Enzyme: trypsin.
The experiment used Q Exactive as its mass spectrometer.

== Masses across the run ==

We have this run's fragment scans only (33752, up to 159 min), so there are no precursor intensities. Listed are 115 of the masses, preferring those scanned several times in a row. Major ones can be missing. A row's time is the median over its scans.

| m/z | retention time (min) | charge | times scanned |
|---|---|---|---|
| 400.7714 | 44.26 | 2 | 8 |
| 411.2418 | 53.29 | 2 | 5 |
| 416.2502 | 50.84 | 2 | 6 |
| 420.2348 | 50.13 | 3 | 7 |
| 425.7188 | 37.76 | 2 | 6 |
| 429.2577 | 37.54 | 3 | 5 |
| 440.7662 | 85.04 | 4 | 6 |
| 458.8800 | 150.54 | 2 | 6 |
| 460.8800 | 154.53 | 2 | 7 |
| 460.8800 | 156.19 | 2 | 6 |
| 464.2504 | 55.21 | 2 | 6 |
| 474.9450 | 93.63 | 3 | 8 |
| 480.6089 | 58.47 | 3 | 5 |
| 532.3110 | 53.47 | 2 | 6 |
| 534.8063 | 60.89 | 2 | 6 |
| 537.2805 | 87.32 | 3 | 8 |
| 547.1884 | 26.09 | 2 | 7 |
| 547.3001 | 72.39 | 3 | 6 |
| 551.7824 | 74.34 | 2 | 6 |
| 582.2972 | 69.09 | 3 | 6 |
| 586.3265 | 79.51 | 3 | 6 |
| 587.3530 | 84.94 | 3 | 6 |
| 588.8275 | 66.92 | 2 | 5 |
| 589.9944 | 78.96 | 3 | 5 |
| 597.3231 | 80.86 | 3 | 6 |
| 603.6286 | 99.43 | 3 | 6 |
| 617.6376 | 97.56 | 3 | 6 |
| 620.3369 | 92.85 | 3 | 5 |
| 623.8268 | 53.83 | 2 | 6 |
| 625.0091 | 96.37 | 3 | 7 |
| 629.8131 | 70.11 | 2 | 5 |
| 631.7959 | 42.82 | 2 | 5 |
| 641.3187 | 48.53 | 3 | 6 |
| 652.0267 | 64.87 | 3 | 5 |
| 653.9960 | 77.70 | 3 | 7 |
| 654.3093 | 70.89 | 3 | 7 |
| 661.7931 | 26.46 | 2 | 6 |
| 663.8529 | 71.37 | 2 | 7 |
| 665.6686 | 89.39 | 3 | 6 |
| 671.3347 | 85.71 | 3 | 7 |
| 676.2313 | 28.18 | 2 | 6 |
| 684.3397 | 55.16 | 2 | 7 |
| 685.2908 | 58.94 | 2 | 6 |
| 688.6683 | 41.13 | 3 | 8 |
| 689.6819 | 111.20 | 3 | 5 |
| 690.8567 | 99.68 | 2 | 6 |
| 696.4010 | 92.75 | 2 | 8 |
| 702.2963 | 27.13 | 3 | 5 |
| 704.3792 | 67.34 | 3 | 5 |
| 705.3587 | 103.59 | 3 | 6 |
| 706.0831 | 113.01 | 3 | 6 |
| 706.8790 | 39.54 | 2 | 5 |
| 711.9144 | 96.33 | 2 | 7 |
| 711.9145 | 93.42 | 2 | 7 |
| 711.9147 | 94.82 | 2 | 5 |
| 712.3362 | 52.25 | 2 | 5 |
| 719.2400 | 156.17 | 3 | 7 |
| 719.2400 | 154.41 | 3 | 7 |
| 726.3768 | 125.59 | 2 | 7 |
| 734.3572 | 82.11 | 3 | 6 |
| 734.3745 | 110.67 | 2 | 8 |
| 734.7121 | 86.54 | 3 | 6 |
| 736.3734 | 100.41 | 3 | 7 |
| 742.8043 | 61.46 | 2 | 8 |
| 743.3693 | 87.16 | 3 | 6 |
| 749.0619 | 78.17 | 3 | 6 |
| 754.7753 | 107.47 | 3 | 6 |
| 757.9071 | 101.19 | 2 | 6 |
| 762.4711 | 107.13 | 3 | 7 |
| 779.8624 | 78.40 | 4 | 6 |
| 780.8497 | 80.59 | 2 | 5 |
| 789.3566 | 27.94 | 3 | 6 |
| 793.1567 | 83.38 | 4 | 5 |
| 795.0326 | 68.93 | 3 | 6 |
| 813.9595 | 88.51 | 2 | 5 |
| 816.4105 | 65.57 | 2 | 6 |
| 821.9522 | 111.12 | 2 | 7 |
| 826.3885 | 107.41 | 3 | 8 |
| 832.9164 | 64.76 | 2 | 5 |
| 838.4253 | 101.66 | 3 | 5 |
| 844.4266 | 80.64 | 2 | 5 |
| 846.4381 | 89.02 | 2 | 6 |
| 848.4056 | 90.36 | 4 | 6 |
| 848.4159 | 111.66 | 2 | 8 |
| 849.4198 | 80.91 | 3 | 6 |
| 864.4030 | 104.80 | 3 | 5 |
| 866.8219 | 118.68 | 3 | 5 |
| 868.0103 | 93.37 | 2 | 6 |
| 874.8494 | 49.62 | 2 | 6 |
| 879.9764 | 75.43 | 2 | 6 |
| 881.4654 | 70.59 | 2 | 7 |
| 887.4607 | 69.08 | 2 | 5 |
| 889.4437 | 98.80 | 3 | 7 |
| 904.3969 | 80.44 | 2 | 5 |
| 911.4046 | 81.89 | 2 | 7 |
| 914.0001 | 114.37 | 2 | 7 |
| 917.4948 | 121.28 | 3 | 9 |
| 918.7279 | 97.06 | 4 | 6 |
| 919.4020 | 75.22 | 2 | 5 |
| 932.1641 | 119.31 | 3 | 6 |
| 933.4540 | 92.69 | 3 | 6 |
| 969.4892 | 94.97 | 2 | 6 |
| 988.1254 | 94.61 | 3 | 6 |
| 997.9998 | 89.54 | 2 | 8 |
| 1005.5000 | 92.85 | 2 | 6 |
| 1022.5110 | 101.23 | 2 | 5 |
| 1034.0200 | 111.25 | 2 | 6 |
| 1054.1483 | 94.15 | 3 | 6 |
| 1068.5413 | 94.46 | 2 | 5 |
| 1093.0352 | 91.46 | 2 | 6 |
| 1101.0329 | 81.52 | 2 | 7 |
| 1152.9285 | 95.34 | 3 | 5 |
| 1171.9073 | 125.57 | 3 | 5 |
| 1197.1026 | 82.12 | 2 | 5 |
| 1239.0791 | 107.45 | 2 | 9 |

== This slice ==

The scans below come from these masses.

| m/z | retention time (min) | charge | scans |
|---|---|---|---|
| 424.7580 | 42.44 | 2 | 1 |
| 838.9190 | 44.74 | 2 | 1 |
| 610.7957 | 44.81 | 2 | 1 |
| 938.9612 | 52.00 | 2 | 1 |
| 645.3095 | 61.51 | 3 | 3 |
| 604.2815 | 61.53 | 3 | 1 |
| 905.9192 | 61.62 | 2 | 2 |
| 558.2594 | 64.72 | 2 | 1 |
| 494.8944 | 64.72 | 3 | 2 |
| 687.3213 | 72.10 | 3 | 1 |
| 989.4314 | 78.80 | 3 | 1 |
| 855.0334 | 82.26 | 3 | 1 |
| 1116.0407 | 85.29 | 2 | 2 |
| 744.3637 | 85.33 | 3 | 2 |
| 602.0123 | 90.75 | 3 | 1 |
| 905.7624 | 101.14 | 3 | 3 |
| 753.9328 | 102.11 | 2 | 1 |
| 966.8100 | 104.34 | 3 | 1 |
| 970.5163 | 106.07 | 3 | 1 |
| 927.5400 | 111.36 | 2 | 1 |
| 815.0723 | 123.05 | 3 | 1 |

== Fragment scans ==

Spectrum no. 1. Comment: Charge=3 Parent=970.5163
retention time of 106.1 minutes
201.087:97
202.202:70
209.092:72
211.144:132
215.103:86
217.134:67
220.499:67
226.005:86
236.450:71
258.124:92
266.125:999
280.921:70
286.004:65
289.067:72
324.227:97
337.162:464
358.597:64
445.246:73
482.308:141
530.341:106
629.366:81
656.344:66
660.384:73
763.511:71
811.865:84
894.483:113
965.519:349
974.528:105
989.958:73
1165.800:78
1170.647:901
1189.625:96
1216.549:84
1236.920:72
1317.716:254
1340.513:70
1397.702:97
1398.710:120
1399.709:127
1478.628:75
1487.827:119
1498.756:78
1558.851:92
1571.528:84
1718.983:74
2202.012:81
Fragment matches: [(530.341, "y4"), (974.528, "y8"), (1170.647, "y10 +PV"), (1317.716, "y11 +F"), (1487.827, "y13 +GL"), (1558.851, "y14 +A"), (266.125, "b3 +GHA"), (337.162, "b4 +A"), (660.384, "b7 +PIL"), (894.483, "b9 +YA"), (965.519, "b10 +A"), (201.087, "int. AE"), (211.144, "int. PI"), (258.124, "int. AW"), (324.227, "int. PIL"), (629.366, "int. PILYAA")]
Possible sequences:
  GHAAPILYAAWAEAGLFPVSELDNLRK | probable

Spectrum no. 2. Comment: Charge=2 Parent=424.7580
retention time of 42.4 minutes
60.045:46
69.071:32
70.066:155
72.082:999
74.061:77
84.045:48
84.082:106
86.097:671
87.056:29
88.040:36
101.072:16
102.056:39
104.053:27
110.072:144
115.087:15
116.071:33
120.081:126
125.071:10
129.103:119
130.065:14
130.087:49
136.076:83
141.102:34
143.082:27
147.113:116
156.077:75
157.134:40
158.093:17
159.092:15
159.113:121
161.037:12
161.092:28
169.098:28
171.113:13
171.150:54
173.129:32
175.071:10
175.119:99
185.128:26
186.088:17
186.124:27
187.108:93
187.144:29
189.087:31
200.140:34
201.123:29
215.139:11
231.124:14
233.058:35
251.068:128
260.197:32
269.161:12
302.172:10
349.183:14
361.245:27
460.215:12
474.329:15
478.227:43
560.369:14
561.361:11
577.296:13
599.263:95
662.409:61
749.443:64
Fragment matches: [(147.113, "y1 +K"), (260.197, "y2 +I"), (361.245, "y3 +T"), (474.329, "y4 +L"), (561.361, "y5 +S"), (662.409, "y6 +T"), (749.443, "y7 +S"), (187.108, "b2 +VS"), (129.103, "y1-18"), (130.087, "y1-17"), (169.098, "b2-18"), (159.113, "a2"), (161.092, "int. ST-28"), (173.129, "int. SL-28"), (187.144, "int. LT-28"), (189.087, "int. ST"), (201.123, "int. SL"), (215.139, "int. LT"), (302.172, "int. TSL"), (60.045, "imm. S"), (72.082, "imm. V"), (74.061, "imm. T"), (84.082, "imm. K-17"), (86.097, "imm. L/I")]
Possible sequences:
  VSTSLTIK | secure

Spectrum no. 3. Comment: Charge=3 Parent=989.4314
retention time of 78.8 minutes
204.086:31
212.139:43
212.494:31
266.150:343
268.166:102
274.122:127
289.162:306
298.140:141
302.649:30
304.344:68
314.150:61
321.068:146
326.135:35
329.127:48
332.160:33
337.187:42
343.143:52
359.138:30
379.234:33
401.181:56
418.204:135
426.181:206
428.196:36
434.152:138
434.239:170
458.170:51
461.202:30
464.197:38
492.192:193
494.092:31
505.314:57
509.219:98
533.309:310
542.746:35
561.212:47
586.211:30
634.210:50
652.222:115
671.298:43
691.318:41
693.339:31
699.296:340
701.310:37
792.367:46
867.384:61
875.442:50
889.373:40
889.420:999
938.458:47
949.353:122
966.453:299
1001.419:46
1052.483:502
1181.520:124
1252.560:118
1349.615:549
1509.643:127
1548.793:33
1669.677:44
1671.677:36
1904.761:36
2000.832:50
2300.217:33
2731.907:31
Fragment matches: [(289.162, "y3 +GGR"), (418.204, "y4 +E"), (266.150, "y5^2 +L"), (691.318, "y6 +C[+57.0215]"), (792.367, "y7 +T"), (889.420, "y8 +P"), (1052.483, "y9 +Y"), (1181.520, "y10 +E"), (1252.560, "y11 +A"), (1349.615, "y12 +P"), (1509.643, "y13 +C[+57.0215]"), (1669.677, "y14 +C[+57.0215]"), (2000.832, "y17 +PSF"), (274.122, "b2 +IC[+57.0215]"), (434.152, "b3 +C[+57.0215]"), (699.296, "b6 +PPA"), (867.384, "b8 +PA"), (966.453, "b9 +V"), (401.181, "y4-17"), (671.298, "a6"), (938.458, "a9"), (268.166, "int. PAV"), (298.140, "int. PAE"), (314.150, "int. PSF-18"), (321.068, "int. C[+57.0215]C[+57.0215]"), (329.127, "int. C[+57.0215]PA"), (332.160, "int. PSF"), (337.187, "int. PAPA"), (359.138, "int. PTC[+57.0215]"), (426.181, "int. C[+57.0215]PPA"), (434.239, "int. PPAPA"), (458.170, "int. C[+57.0215]PAE"), (461.202, "int. PAEY"), (492.192, "int. PSFC[+57.0215]"), (533.309, "int. PPAPAV"), (652.222, "int. PSFC[+57.0215]C[+57.0215]")]
Possible sequences:
  IC[+57.0215]C[+57.0215]PPAPAVPSFC[+57.0215]C[+57.0215]PAEYPTC[+57.0215]LEGGR | secure

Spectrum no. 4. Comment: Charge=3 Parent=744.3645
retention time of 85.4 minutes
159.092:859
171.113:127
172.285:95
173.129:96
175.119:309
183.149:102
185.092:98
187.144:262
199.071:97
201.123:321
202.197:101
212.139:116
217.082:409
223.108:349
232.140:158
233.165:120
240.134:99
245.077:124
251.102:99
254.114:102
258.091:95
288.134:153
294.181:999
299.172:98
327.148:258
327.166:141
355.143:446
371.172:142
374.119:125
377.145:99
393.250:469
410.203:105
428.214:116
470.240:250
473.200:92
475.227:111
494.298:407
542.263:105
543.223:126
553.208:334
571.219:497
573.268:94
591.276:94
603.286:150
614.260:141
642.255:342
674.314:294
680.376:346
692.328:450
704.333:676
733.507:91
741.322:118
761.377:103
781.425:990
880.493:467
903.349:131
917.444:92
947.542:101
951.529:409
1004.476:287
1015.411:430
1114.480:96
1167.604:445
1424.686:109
Fragment matches: [(294.181, "y2 +FK"), (393.250, "y3 +V"), (494.298, "y4 +T"), (680.376, "y5 +W"), (781.425, "y6 +T"), (880.493, "y7 +V"), (951.529, "y8 +A"), (1167.604, "y10 +SE"), (1424.686, "y12 +PC[+57.0215]"), (761.377, "y13^2 +P"), (251.102, "b2 +YS"), (704.333, "y12-17^2"), (377.145, "b4-18"), (591.276, "b6-18"), (692.328, "b7-18"), (223.108, "a2"), (171.113, "int. AV"), (173.129, "int. SL-28"), (199.071, "int. SE-18"), (201.123, "int. SL"), (217.082, "int. SE"), (258.091, "int. PC[+57.0215]"), (288.134, "int. TW"), (355.143, "int. PPC[+57.0215]"), (571.219, "int. PPC[+57.0215]SE"), (642.255, "int. PPC[+57.0215]SEA"), (159.092, "imm. W")]
Possible sequences:
  YSGSLTTPPC[+57.0215]SEAVTWTVFK | secure

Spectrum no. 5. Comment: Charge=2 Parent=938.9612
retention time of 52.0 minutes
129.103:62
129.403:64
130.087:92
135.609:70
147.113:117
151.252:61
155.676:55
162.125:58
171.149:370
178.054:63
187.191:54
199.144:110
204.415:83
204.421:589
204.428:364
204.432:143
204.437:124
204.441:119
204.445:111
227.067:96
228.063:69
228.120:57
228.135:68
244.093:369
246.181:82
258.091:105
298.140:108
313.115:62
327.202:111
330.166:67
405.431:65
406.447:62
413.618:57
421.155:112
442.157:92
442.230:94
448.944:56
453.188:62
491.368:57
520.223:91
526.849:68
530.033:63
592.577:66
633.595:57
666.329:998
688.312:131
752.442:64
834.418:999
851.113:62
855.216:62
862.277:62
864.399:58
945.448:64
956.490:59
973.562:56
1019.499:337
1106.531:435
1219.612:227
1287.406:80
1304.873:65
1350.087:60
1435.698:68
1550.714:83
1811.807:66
Fragment matches: [(147.113, "y1 +K"), (246.181, "y2 +V"), (666.329, "y5 +PC[+57.0215]Y"), (834.418, "y7 +PA"), (1019.499, "y9 +GQ"), (1106.531, "y10 +S"), (1219.612, "y11 +L"), (1435.698, "y13 +SE"), (1550.714, "y14 +D"), (199.144, "b2 +VV"), (327.202, "b3 +Q"), (442.230, "b4 +D"), (129.103, "y1-18"), (130.087, "y1-17"), (945.448, "y8-17"), (171.149, "a2"), (228.135, "int. VQ"), (244.093, "int. QD"), (258.091, "int. PC[+57.0215]"), (330.166, "int. SEL"), (421.155, "int. PC[+57.0215]Y"), (520.223, "int. PC[+57.0215]YV"), (688.312, "int. PAPC[+57.0215]YV")]
Possible sequences:
  VVQDSELSGQPAPC[+57.0215]YVK | secure

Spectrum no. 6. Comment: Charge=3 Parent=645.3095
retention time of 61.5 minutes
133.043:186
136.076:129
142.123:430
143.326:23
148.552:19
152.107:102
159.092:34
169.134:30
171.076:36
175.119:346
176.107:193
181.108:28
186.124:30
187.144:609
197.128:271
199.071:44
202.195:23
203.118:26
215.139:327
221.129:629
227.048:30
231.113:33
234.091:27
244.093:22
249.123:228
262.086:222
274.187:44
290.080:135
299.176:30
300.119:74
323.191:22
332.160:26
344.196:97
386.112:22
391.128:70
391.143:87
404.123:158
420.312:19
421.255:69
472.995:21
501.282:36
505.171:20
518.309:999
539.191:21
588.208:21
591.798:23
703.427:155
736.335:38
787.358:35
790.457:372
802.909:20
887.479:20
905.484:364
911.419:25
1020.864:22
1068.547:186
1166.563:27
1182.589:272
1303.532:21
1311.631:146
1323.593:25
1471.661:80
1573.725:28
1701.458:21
Fragment matches: [(175.119, "y1 +R"), (274.187, "y2 +V"), (421.255, "y3 +F"), (518.309, "y4 +P"), (703.427, "y6 +GK"), (790.457, "y7 +S"), (905.484, "y8 +D"), (1068.547, "y9 +Y"), (1182.589, "y10 +N"), (591.798, "y10^2"), (1311.631, "y11 +E"), (1471.661, "y12 +C[+57.0215]"), (736.335, "y12^2"), (215.139, "b2 +IT"), (501.282, "y4-17"), (887.479, "y8-18"), (197.128, "b2-18"), (344.196, "b3-18"), (187.144, "a2"), (186.124, "int. GK"), (221.129, "int. TF-28"), (231.113, "int. TF-18"), (234.091, "int. TC[+57.0215]-28"), (244.093, "int. EN"), (249.123, "int. TF"), (262.086, "int. TC[+57.0215]"), (290.080, "int. C[+57.0215]E"), (386.112, "int. C[+57.0215]EN-18"), (391.128, "int. TC[+57.0215]E"), (404.123, "int. C[+57.0215]EN"), (505.171, "int. TC[+57.0215]EN"), (133.043, "imm. C(cam)"), (136.076, "imm. Y")]
Possible sequences:
  ITFTC[+57.0215]ENYDSGKPFVR | secure

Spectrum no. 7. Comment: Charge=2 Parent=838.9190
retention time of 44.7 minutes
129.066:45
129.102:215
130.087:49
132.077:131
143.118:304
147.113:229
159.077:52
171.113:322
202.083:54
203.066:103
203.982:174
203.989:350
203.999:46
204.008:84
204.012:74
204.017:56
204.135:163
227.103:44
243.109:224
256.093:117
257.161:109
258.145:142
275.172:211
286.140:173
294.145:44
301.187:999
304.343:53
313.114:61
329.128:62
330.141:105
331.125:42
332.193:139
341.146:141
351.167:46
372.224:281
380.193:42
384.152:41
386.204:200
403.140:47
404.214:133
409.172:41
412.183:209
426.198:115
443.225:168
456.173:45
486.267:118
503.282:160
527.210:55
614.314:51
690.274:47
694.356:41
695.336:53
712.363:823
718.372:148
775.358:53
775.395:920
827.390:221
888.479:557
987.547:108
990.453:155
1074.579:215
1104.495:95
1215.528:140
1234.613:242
Fragment matches: [(147.113, "y1 +K"), (275.172, "y2 +Q"), (404.214, "y3 +E"), (503.282, "y4 +V"), (718.372, "y6 +SQ"), (775.395, "y7 +G"), (888.479, "y8 +I"), (987.547, "y9 +V"), (1074.579, "y10 +S"), (1234.613, "y11 +C[+57.0215]"), (443.225, "b4"), (129.102, "y1-18"), (130.087, "y1-17"), (257.161, "y2-18"), (258.145, "y2-17"), (386.204, "y3-18"), (614.314, "y5-17"), (426.198, "b4-17"), (330.141, "int. SNQ"), (403.140, "int. NQC[+57.0215]")]
Possible sequences:
  LSNQC[+57.0215]SVIGSQVEQK | secure

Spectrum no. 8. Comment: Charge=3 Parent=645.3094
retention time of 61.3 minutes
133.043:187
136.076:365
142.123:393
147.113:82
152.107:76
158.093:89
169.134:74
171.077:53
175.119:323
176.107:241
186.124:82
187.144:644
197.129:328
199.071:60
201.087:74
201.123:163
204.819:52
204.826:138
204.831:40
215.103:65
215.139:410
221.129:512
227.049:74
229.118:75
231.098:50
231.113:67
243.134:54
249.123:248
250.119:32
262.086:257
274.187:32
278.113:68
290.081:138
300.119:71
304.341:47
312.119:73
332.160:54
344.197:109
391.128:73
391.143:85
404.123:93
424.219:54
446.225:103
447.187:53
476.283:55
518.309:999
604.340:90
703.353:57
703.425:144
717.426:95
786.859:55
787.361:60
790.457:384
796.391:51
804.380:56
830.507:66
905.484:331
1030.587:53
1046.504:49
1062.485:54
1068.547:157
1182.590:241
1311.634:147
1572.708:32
The same precursor as scan 6 and at about the same time. The peaks in common include scan 6's y2, y4, y6, y7, y8, y9, y10 and y11.
Fragment matches: [(175.119, "y1 +R"), (274.187, "y2 +V"), (518.309, "y4 +PF"), (703.425, "y6 +GK"), (790.457, "y7 +S"), (905.484, "y8 +D"), (1068.547, "y9 +Y"), (1182.590, "y10 +N"), (1311.634, "y11 +E"), (1572.708, "y13 +TC[+57.0215]"), (786.859, "y13^2"), (215.139, "b2 +IT"), (158.093, "y1-17"), (197.129, "b2-18"), (344.197, "b3-18"), (187.144, "a2"), (186.124, "int. GK"), (221.129, "int. TF-28"), (231.113, "int. TF-18"), (249.123, "int. TF"), (250.119, "int. NY-28"), (262.086, "int. TC[+57.0215]"), (278.113, "int. NY"), (290.081, "int. C[+57.0215]E"), (391.128, "int. TC[+57.0215]E"), (404.123, "int. C[+57.0215]EN"), (133.043, "imm. C(cam)"), (136.076, "imm. Y"), (787.361, "y13^2+i")]
Possible sequences:
  ITFTC[+57.0215]ENYDSGKPFVR | secure

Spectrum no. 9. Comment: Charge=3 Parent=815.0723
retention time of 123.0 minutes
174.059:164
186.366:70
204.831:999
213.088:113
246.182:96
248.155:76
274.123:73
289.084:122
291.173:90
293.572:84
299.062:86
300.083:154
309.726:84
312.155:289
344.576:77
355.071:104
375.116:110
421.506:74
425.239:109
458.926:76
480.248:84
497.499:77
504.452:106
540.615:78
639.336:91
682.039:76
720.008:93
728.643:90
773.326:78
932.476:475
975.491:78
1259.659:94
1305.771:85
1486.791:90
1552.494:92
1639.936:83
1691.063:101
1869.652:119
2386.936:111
Fragment matches: [(246.182, "y2 +VK"), (932.476, "y8"), (1259.659, "y11 +DVL"), (174.059, "b1 +[+42.0106]-M"), (289.084, "b2 +D")]
Possible sequences:
  [+42.0106]-MDSDGIVPDVIDVLPTDIMEVK | uncertain

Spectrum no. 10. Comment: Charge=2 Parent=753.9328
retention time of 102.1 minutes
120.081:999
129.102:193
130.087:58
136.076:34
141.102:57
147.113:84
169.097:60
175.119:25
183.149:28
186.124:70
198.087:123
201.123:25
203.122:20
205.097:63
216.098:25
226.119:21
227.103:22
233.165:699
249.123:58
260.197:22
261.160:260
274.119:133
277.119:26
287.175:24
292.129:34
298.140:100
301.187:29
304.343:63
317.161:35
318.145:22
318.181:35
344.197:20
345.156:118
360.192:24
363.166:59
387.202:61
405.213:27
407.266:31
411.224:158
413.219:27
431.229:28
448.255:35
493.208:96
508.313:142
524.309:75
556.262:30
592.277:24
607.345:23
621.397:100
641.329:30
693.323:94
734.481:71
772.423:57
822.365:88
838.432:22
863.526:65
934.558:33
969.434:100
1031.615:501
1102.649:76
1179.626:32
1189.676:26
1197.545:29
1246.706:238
Fragment matches: [(147.113, "y1 +K"), (260.197, "y2 +L"), (407.266, "y3 +F"), (508.313, "y4 +T"), (621.397, "y5 +I"), (734.481, "y6 +I"), (863.526, "y7 +E"), (934.558, "y8 +A"), (1031.615, "y9 +P"), (1102.649, "y10 +A"), (1189.676, "y11 +S"), (1246.706, "y12 +G"), (261.160, "b2 +LF"), (318.181, "b3 +G"), (405.213, "b4 +S"), (129.102, "y1-18"), (130.087, "y1-17"), (387.202, "b4-18"), (233.165, "a2"), (141.102, "int. AP-28"), (169.097, "int. AP"), (198.087, "int. GSA-18"), (205.097, "int. FG"), (216.098, "int. GSA"), (249.123, "int. TF"), (274.119, "int. FGS-18"), (292.129, "int. FGS"), (298.140, "int. PAE"), (363.166, "int. FGSA"), (411.224, "int. PAEI"), (524.309, "int. PAEII"), (120.081, "imm. F")]
Possible sequences:
  LFGSAPAEIITFLK | favoured

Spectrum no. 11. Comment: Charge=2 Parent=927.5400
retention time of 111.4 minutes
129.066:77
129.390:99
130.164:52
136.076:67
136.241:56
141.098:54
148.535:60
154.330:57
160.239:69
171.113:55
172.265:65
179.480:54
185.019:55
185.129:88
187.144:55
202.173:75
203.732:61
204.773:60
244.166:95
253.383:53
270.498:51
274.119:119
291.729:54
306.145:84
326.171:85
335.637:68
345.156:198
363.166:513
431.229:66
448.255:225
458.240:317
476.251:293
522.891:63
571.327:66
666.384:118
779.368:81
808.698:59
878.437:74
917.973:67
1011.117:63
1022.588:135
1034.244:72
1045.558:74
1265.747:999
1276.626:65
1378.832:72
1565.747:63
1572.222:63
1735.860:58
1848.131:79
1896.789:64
Fragment matches: [(244.166, "y2 +PK"), (1265.747, "y12"), (1378.832, "y13 +I"), (171.113, "b2 +IG"), (476.251, "b5 +SFA"), (458.240, "b5-18"), (571.327, "b6-18"), (448.255, "a5"), (306.145, "int. SFA"), (326.171, "int. PEV"), (363.166, "int. GSFA"), (666.384, "int. PEVIQV")]
Possible sequences:
  IGSFAIPEVIQVVSGLPK | uncertain

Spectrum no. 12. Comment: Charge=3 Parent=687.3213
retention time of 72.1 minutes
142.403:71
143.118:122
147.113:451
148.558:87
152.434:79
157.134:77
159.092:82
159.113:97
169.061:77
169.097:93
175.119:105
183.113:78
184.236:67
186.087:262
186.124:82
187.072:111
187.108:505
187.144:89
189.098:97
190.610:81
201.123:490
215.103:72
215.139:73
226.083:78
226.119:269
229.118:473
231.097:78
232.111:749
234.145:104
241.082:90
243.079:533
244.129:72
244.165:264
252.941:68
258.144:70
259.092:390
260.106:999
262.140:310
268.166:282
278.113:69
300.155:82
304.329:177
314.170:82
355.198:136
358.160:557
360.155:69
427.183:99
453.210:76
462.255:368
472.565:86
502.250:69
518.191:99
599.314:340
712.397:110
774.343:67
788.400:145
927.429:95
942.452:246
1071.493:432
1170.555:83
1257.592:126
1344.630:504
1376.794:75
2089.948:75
Fragment matches: [(147.113, "y1 +K"), (262.140, "y2 +D"), (462.255, "y4 +SI"), (599.314, "y5 +H"), (712.397, "y6 +I"), (942.452, "y8 +DD"), (1071.493, "y9 +E"), (1170.555, "y10 +V"), (1257.592, "y11 +S"), (1344.630, "y12 +S"), (260.106, "b2 +VC[+57.0215]"), (244.129, "y2-18"), (232.111, "a2"), (358.160, "int. VEE"), (453.210, "int. DIHS"), (518.191, "int. C[+57.0215]VEE")]
Possible sequences:
  VC[+57.0215]VEEVSSVEDDIHSIDK | secure

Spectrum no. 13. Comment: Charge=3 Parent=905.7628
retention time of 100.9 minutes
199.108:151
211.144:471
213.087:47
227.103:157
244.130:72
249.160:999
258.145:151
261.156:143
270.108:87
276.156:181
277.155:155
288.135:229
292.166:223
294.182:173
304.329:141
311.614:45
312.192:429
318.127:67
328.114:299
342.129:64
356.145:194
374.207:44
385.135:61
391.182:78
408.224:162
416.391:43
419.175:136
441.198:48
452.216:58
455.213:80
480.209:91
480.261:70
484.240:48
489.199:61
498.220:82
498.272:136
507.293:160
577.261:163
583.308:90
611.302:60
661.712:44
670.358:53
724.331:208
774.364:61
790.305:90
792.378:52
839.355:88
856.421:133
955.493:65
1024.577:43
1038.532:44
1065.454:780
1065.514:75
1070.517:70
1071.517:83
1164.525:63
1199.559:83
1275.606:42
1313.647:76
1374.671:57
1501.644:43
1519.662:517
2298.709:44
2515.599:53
Fragment matches: none made
Possible sequences: unknown

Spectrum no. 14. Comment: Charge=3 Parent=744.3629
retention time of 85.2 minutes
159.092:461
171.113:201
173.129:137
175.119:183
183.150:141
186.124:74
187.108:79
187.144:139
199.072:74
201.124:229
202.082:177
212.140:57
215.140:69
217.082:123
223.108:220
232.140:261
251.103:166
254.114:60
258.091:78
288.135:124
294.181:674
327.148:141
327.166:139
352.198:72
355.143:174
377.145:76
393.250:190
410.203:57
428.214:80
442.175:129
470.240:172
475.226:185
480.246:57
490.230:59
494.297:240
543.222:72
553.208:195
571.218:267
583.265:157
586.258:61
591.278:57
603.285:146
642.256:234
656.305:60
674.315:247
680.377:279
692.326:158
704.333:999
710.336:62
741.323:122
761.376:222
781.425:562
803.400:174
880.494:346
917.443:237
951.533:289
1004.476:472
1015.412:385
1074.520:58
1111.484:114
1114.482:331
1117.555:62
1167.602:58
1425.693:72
Same precursor as scan 4 and at about the same time. Recurring here: scan 4's y3, y4, y5, y6, y7, y8, y10 and y13^2.
Fragment matches: [(294.181, "y2 +FK"), (393.250, "y3 +V"), (494.297, "y4 +T"), (680.377, "y5 +W"), (781.425, "y6 +T"), (880.494, "y7 +V"), (951.533, "y8 +A"), (1167.602, "y10 +SE"), (761.376, "y13^2 +PPC[+57.0215]"), (251.103, "b2 +YS"), (710.336, "b7"), (704.333, "y12-17^2"), (377.145, "b4-18"), (490.230, "b5-18"), (591.278, "b6-18"), (692.326, "b7-18"), (223.108, "a2"), (171.113, "int. AV"), (173.129, "int. SL-28"), (187.144, "int. LT-28"), (199.072, "int. SE-18"), (201.124, "int. SL"), (215.140, "int. LT"), (217.082, "int. SE"), (258.091, "int. PC[+57.0215]"), (288.135, "int. TW"), (355.143, "int. PPC[+57.0215]"), (442.175, "int. PPC[+57.0215]S"), (571.218, "int. PPC[+57.0215]SE"), (642.256, "int. PPC[+57.0215]SEA"), (159.092, "imm. W")]
Possible sequences:
  YSGSLTTPPC[+57.0215]SEAVTWTVFK | secure

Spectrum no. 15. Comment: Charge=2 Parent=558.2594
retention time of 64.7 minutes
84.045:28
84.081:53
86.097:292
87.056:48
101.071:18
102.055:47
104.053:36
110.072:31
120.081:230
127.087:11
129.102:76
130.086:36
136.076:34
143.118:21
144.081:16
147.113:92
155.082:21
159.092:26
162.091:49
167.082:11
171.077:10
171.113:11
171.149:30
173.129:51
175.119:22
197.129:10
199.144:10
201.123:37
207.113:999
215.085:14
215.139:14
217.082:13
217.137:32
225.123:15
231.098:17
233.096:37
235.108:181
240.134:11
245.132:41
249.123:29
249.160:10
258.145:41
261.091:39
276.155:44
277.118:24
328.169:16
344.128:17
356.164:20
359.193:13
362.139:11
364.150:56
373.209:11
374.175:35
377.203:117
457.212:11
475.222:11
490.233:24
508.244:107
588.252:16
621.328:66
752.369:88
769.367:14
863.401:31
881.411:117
Fragment matches: [(147.113, "y1 +K"), (276.155, "y2 +E"), (377.203, "y3 +T"), (508.244, "y4 +M"), (621.328, "y5 +I"), (752.369, "y6 +M"), (881.411, "y7 +E"), (235.108, "b2 +SF"), (364.150, "b3 +E"), (129.102, "y1-18"), (130.086, "y1-17"), (258.145, "y2-18"), (359.193, "y3-18"), (490.233, "y4-18"), (863.401, "y7-18"), (207.113, "a2"), (215.085, "int. MT-18"), (217.137, "int. MI-28"), (231.098, "int. TE"), (233.096, "int. MT"), (245.132, "int. MI"), (249.123, "int. FE-28"), (261.091, "int. EM"), (277.118, "int. FE"), (344.128, "int. MTE-18"), (356.164, "int. EMI-18"), (362.139, "int. MTE"), (374.175, "int. EMI"), (475.222, "int. IMTE"), (84.045, "imm. E-18"), (84.081, "imm. K-17"), (86.097, "imm. L/I"), (102.055, "imm. E"), (104.053, "imm. M"), (120.081, "imm. F")]
Possible sequences:
  SFEMIMTEK | secure

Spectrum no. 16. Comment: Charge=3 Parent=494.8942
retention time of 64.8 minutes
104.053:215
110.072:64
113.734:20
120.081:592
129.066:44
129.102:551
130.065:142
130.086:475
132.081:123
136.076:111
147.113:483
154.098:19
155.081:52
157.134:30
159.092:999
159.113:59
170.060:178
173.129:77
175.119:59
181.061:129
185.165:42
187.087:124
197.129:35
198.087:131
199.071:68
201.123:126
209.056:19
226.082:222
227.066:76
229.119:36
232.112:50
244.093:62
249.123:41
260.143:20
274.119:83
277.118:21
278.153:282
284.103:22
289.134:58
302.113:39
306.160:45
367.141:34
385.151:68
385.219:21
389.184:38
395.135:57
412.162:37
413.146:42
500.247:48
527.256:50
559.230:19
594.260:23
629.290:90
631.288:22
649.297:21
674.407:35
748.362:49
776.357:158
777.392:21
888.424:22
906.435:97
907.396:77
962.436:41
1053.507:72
Fragment matches: [(147.113, "y1 +K"), (278.153, "y2 +M"), (777.392, "y6"), (906.435, "y7 +E"), (1053.507, "y8 +F"), (527.256, "y8^2"), (244.093, "b2 +QD"), (129.102, "y1-18"), (130.086, "y1-17"), (260.143, "y2-18"), (389.184, "y3-18"), (888.424, "y7-18"), (226.082, "b2-18"), (227.066, "b2-17"), (412.162, "b3-18"), (413.146, "b3-17"), (559.230, "b4-18"), (594.260, "b9-18^2"), (201.123, "int. VE-28"), (229.119, "int. VE"), (249.123, "int. FE-28"), (274.119, "int. DW-28"), (277.118, "int. FE"), (302.113, "int. DW"), (385.219, "int. RVE"), (500.247, "int. EDRV"), (104.053, "imm. M"), (120.081, "imm. F"), (159.092, "imm. W")]
Possible sequences:
  QDWFEDRVEMK | secure

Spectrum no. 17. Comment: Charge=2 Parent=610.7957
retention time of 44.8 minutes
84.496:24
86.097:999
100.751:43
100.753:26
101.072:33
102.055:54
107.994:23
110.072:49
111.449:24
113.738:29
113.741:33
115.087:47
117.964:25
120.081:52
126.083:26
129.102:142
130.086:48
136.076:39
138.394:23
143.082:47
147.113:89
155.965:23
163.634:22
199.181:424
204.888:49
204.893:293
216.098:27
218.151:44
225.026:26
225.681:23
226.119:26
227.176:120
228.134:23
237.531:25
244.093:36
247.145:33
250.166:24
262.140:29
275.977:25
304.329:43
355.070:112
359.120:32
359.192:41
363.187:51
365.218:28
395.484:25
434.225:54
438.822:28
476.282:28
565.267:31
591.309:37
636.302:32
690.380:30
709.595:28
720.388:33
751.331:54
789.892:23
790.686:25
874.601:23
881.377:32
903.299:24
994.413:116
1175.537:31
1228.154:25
Fragment matches: [(147.113, "y1 +K"), (262.140, "y2 +D"), (363.187, "y3 +T"), (434.225, "y4 +A"), (565.267, "y5 +M"), (636.302, "y6 +A"), (751.331, "y7 +D"), (994.413, "y9 +NE"), (227.176, "b2 +LL"), (129.102, "y1-18"), (130.086, "y1-17"), (199.181, "a2"), (216.098, "int. NE-28"), (228.134, "int. LN"), (244.093, "int. NE"), (359.120, "int. NED"), (86.097, "imm. L/I"), (102.055, "imm. E")]
Possible sequences:
  LLNEDAMATDK | secure

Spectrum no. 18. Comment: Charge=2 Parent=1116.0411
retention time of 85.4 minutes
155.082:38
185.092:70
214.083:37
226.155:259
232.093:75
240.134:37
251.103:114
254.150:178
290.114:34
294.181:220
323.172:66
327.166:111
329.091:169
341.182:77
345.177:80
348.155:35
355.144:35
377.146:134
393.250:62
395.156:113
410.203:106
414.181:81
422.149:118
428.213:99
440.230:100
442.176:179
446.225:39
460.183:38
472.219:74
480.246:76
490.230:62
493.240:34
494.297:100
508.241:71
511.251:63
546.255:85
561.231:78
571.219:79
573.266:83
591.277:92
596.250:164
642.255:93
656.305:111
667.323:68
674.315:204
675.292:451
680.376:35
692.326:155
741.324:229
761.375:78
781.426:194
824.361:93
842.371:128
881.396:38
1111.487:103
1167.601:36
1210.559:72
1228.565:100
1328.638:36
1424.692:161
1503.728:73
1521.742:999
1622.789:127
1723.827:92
The same neutral mass as scan 14, at another charge and at about the same time. The peaks in common include scan 14's b2, y2, y3, y4, y5, y6, y10 and y13^2.
Fragment matches: [(294.181, "y2 +FK"), (393.250, "y3 +V"), (494.297, "y4 +T"), (680.376, "y5 +W"), (781.426, "y6 +T"), (1167.601, "y10"), (1424.692, "y12 +PC[+57.0215]"), (1521.742, "y13 +P"), (761.375, "y13^2"), (1622.789, "y14 +T"), (1723.827, "y15 +T"), (251.103, "b2 +YS"), (395.156, "b4 +GS"), (508.241, "b5 +L"), (1503.728, "y13-18"), (290.114, "b3-18"), (377.146, "b4-18"), (490.230, "b5-18"), (591.277, "b6-18"), (692.326, "b7-18"), (480.246, "a5"), (214.083, "int. SGS-18"), (232.093, "int. SGS"), (345.177, "int. SGSL"), (355.144, "int. PPC[+57.0215]"), (442.176, "int. PPC[+57.0215]S"), (571.219, "int. PPC[+57.0215]SE"), (642.255, "int. PPC[+57.0215]SEA")]
Possible sequences:
  YSGSLTTPPC[+57.0215]SEAVTWTVFK | secure

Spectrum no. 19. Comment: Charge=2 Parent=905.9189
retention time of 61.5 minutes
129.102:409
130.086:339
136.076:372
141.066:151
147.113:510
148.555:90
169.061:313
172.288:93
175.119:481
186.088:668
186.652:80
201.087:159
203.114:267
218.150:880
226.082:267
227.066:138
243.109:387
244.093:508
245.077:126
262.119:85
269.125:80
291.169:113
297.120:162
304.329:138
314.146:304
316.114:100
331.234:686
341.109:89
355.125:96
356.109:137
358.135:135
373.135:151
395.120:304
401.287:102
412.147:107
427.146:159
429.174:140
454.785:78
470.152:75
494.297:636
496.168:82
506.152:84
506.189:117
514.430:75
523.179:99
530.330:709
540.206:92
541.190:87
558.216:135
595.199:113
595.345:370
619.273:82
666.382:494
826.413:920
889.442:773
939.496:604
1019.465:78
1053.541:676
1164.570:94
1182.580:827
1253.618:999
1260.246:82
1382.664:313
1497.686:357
Fragment matches: [(147.113, "y1 +K"), (218.150, "y2 +A"), (331.234, "y3 +L"), (494.297, "y4 +Y"), (595.345, "y5 +T"), (666.382, "y6 +A"), (826.413, "y7 +C[+57.0215]"), (939.496, "y8 +L"), (1053.541, "y9 +N"), (1182.580, "y10 +E"), (1253.618, "y11 +A"), (1382.664, "y12 +E"), (1497.686, "y13 +D"), (186.088, "b2 +AN"), (314.146, "b3 +Q"), (429.174, "b4 +D"), (558.216, "b5 +E"), (129.102, "y1-18"), (130.086, "y1-17"), (1164.570, "y10-18"), (169.061, "b2-17"), (297.120, "b3-17"), (412.147, "b4-17"), (540.206, "b5-18"), (541.190, "b5-17"), (201.087, "int. EA"), (227.066, "int. DE-18"), (243.109, "int. NQ"), (244.093, "int. QD"), (245.077, "int. DE"), (316.114, "int. DEA"), (355.125, "int. QDE-18"), (358.135, "int. NQD"), (373.135, "int. QDE"), (136.076, "imm. Y")]
Possible sequences:
  ANQDEAENLC[+57.0215]ATYLAK | secure

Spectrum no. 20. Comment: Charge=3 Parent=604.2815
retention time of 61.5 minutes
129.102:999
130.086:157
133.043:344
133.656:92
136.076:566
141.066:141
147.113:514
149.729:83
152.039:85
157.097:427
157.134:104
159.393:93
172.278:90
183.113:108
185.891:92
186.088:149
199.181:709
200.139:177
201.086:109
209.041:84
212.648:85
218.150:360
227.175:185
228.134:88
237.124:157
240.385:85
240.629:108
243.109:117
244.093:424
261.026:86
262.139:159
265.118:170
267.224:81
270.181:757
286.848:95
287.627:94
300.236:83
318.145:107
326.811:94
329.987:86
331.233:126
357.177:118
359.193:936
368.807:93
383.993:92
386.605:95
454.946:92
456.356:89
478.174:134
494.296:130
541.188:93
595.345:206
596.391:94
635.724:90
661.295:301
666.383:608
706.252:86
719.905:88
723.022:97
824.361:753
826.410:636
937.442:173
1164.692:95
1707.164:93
The same neutral mass as scan 19, in a different charge state and at about the same time. The peaks in common include that scan's b2, y1, y2, y3, y4, y5, y6 and y7.
Fragment matches: [(147.113, "y1 +K"), (218.150, "y2 +A"), (331.233, "y3 +L"), (494.296, "y4 +Y"), (595.345, "y5 +T"), (666.383, "y6 +A"), (826.410, "y7 +C[+57.0215]"), (186.088, "b2 +AN"), (129.102, "y1-18"), (130.086, "y1-17"), (200.139, "y2-18"), (541.188, "b5-17"), (357.177, "int. ENL"), (133.043, "imm. C(cam)"), (136.076, "imm. Y")]
Possible sequences:
  ANQDEAENLC[+57.0215]ATYLAK | secure

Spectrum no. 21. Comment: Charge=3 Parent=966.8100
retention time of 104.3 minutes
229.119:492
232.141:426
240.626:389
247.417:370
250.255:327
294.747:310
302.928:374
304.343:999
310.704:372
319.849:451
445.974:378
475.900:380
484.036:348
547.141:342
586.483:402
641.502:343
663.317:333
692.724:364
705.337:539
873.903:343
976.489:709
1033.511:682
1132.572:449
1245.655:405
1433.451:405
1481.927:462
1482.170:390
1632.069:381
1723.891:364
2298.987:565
Fragment matches: [(232.141, "y2 +GR"), (705.337, "y6"), (976.489, "y9 +SAL"), (1033.511, "y10 +G"), (1132.572, "y11 +V"), (1245.655, "y12 +I"), (229.119, "b2 +EV")]
Possible sequences:
  EVLSQYGYDGDNTPIIVGSALC[+57.0215]ALEGR via the M+1 peak | probable

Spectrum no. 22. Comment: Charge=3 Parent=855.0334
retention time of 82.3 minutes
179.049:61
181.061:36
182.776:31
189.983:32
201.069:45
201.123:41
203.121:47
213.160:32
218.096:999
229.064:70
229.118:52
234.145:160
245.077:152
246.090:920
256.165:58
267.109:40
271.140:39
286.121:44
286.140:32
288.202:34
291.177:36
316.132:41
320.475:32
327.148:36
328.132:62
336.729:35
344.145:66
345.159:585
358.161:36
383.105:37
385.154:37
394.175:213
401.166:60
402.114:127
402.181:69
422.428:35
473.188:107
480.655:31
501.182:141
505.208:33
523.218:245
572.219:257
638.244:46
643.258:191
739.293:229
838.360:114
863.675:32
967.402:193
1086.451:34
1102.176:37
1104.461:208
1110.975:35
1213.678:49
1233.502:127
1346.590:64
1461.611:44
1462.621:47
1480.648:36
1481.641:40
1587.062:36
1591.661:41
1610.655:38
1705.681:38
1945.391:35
Fragment matches: [(234.145, "y2 +SK"), (394.175, "y3 +C[+57.0215]"), (523.218, "y4 +E"), (638.244, "y5 +D"), (739.293, "y6 +T"), (838.360, "y7 +V"), (967.402, "y8 +E"), (1104.461, "y9 +H"), (1233.502, "y10 +E"), (1346.590, "y11 +L"), (1461.611, "y12 +D"), (1705.681, "y14 +DE"), (246.090, "b2 +NM"), (345.159, "b3 +V"), (402.181, "b4 +G"), (505.208, "y4-18"), (1086.451, "y9-18"), (229.064, "b2-17"), (327.148, "b3-18"), (328.132, "b3-17"), (385.154, "b4-17"), (218.096, "a2"), (201.123, "int. VT"), (229.118, "int. VE"), (245.077, "int. ED"), (256.165, "int. VGV"), (267.109, "int. EH"), (286.140, "int. GVE"), (344.145, "int. VED"), (358.161, "int. EDL"), (401.166, "int. GVED"), (473.188, "int. EDLD"), (1462.621, "y12+i")]
Possible sequences:
  NMVGVEDLDEDLEHEVTDEC[+57.0215]SK | secure

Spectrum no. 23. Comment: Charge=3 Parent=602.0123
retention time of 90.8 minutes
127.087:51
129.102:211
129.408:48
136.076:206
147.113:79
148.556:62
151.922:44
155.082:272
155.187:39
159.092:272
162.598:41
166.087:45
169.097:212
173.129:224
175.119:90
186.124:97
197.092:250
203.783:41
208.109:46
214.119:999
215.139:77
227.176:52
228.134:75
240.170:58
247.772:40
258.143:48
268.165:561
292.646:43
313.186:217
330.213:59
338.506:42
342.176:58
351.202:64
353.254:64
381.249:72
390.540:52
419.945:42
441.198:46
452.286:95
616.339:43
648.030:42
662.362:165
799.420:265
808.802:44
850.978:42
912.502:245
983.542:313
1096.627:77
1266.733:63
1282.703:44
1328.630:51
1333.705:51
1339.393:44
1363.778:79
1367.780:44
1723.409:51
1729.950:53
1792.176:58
Fragment matches: [(175.119, "y1 +R"), (662.362, "y5"), (799.420, "y6 +H"), (912.502, "y7 +L"), (983.542, "y8 +A"), (1096.627, "y9 +I"), (1266.733, "y11 +GL"), (1363.778, "y12 +P"), (214.119, "b2 +VN"), (313.186, "b3 +V"), (197.092, "b2-17"), (186.124, "a2"), (127.087, "int. PG-28"), (155.082, "int. PG"), (215.139, "int. TL"), (227.176, "int. LI"), (228.134, "int. VQ"), (268.165, "int. PGL"), (342.176, "int. NVQ"), (381.249, "int. PGLI"), (452.286, "int. PGLIA"), (159.092, "imm. W")]
Possible sequences:
  VNVQPGLIALHTLWSR | secure

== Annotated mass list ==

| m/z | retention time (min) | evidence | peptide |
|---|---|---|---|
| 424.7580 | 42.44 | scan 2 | VSTSLTIK |
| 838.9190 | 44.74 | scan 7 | LSNQC[+57.0215]SVIGSQVEQK |
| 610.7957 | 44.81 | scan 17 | LLNEDAMATDK |
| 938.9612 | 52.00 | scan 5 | VVQDSELSGQPAPC[+57.0215]YVK |
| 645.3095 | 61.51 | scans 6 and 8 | ITFTC[+57.0215]ENYDSGKPFVR |
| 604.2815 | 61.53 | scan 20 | ANQDEAENLC[+57.0215]ATYLAK |
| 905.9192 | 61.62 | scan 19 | ANQDEAENLC[+57.0215]ATYLAK |
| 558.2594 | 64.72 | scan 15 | SFEMIMTEK |
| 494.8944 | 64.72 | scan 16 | QDWFEDRVEMK |
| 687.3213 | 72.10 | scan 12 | VC[+57.0215]VEEVSSVEDDIHSIDK |
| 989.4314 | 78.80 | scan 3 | IC[+57.0215]C[+57.0215]PPAPAVPSFC[+57.0215]C[+57.0215]PAEYPTC[+57.0215]LEGGR |
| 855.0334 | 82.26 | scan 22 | NMVGVEDLDEDLEHEVTDEC[+57.0215]SK |
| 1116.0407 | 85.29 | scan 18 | YSGSLTTPPC[+57.0215]SEAVTWTVFK |
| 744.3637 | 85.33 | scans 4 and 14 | YSGSLTTPPC[+57.0215]SEAVTWTVFK |
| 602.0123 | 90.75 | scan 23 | VNVQPGLIALHTLWSR |
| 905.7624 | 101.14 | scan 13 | not assigned |
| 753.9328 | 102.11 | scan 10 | LFGSAPAEIITFLK (uncertain) |
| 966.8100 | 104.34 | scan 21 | EVLSQYGYDGDNTPIIVGSALC[+57.0215]ALEGR via the M+1 peak |
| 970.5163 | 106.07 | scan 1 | GHAAPILYAAWAEAGLFPVSELDNLRK |
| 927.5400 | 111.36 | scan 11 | IGSFAIPEVIQVVSGLPK (uncertain) |
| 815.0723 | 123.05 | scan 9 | [+42.0106]-MDSDGIVPDVIDVLPTDIMEVK (uncertain) |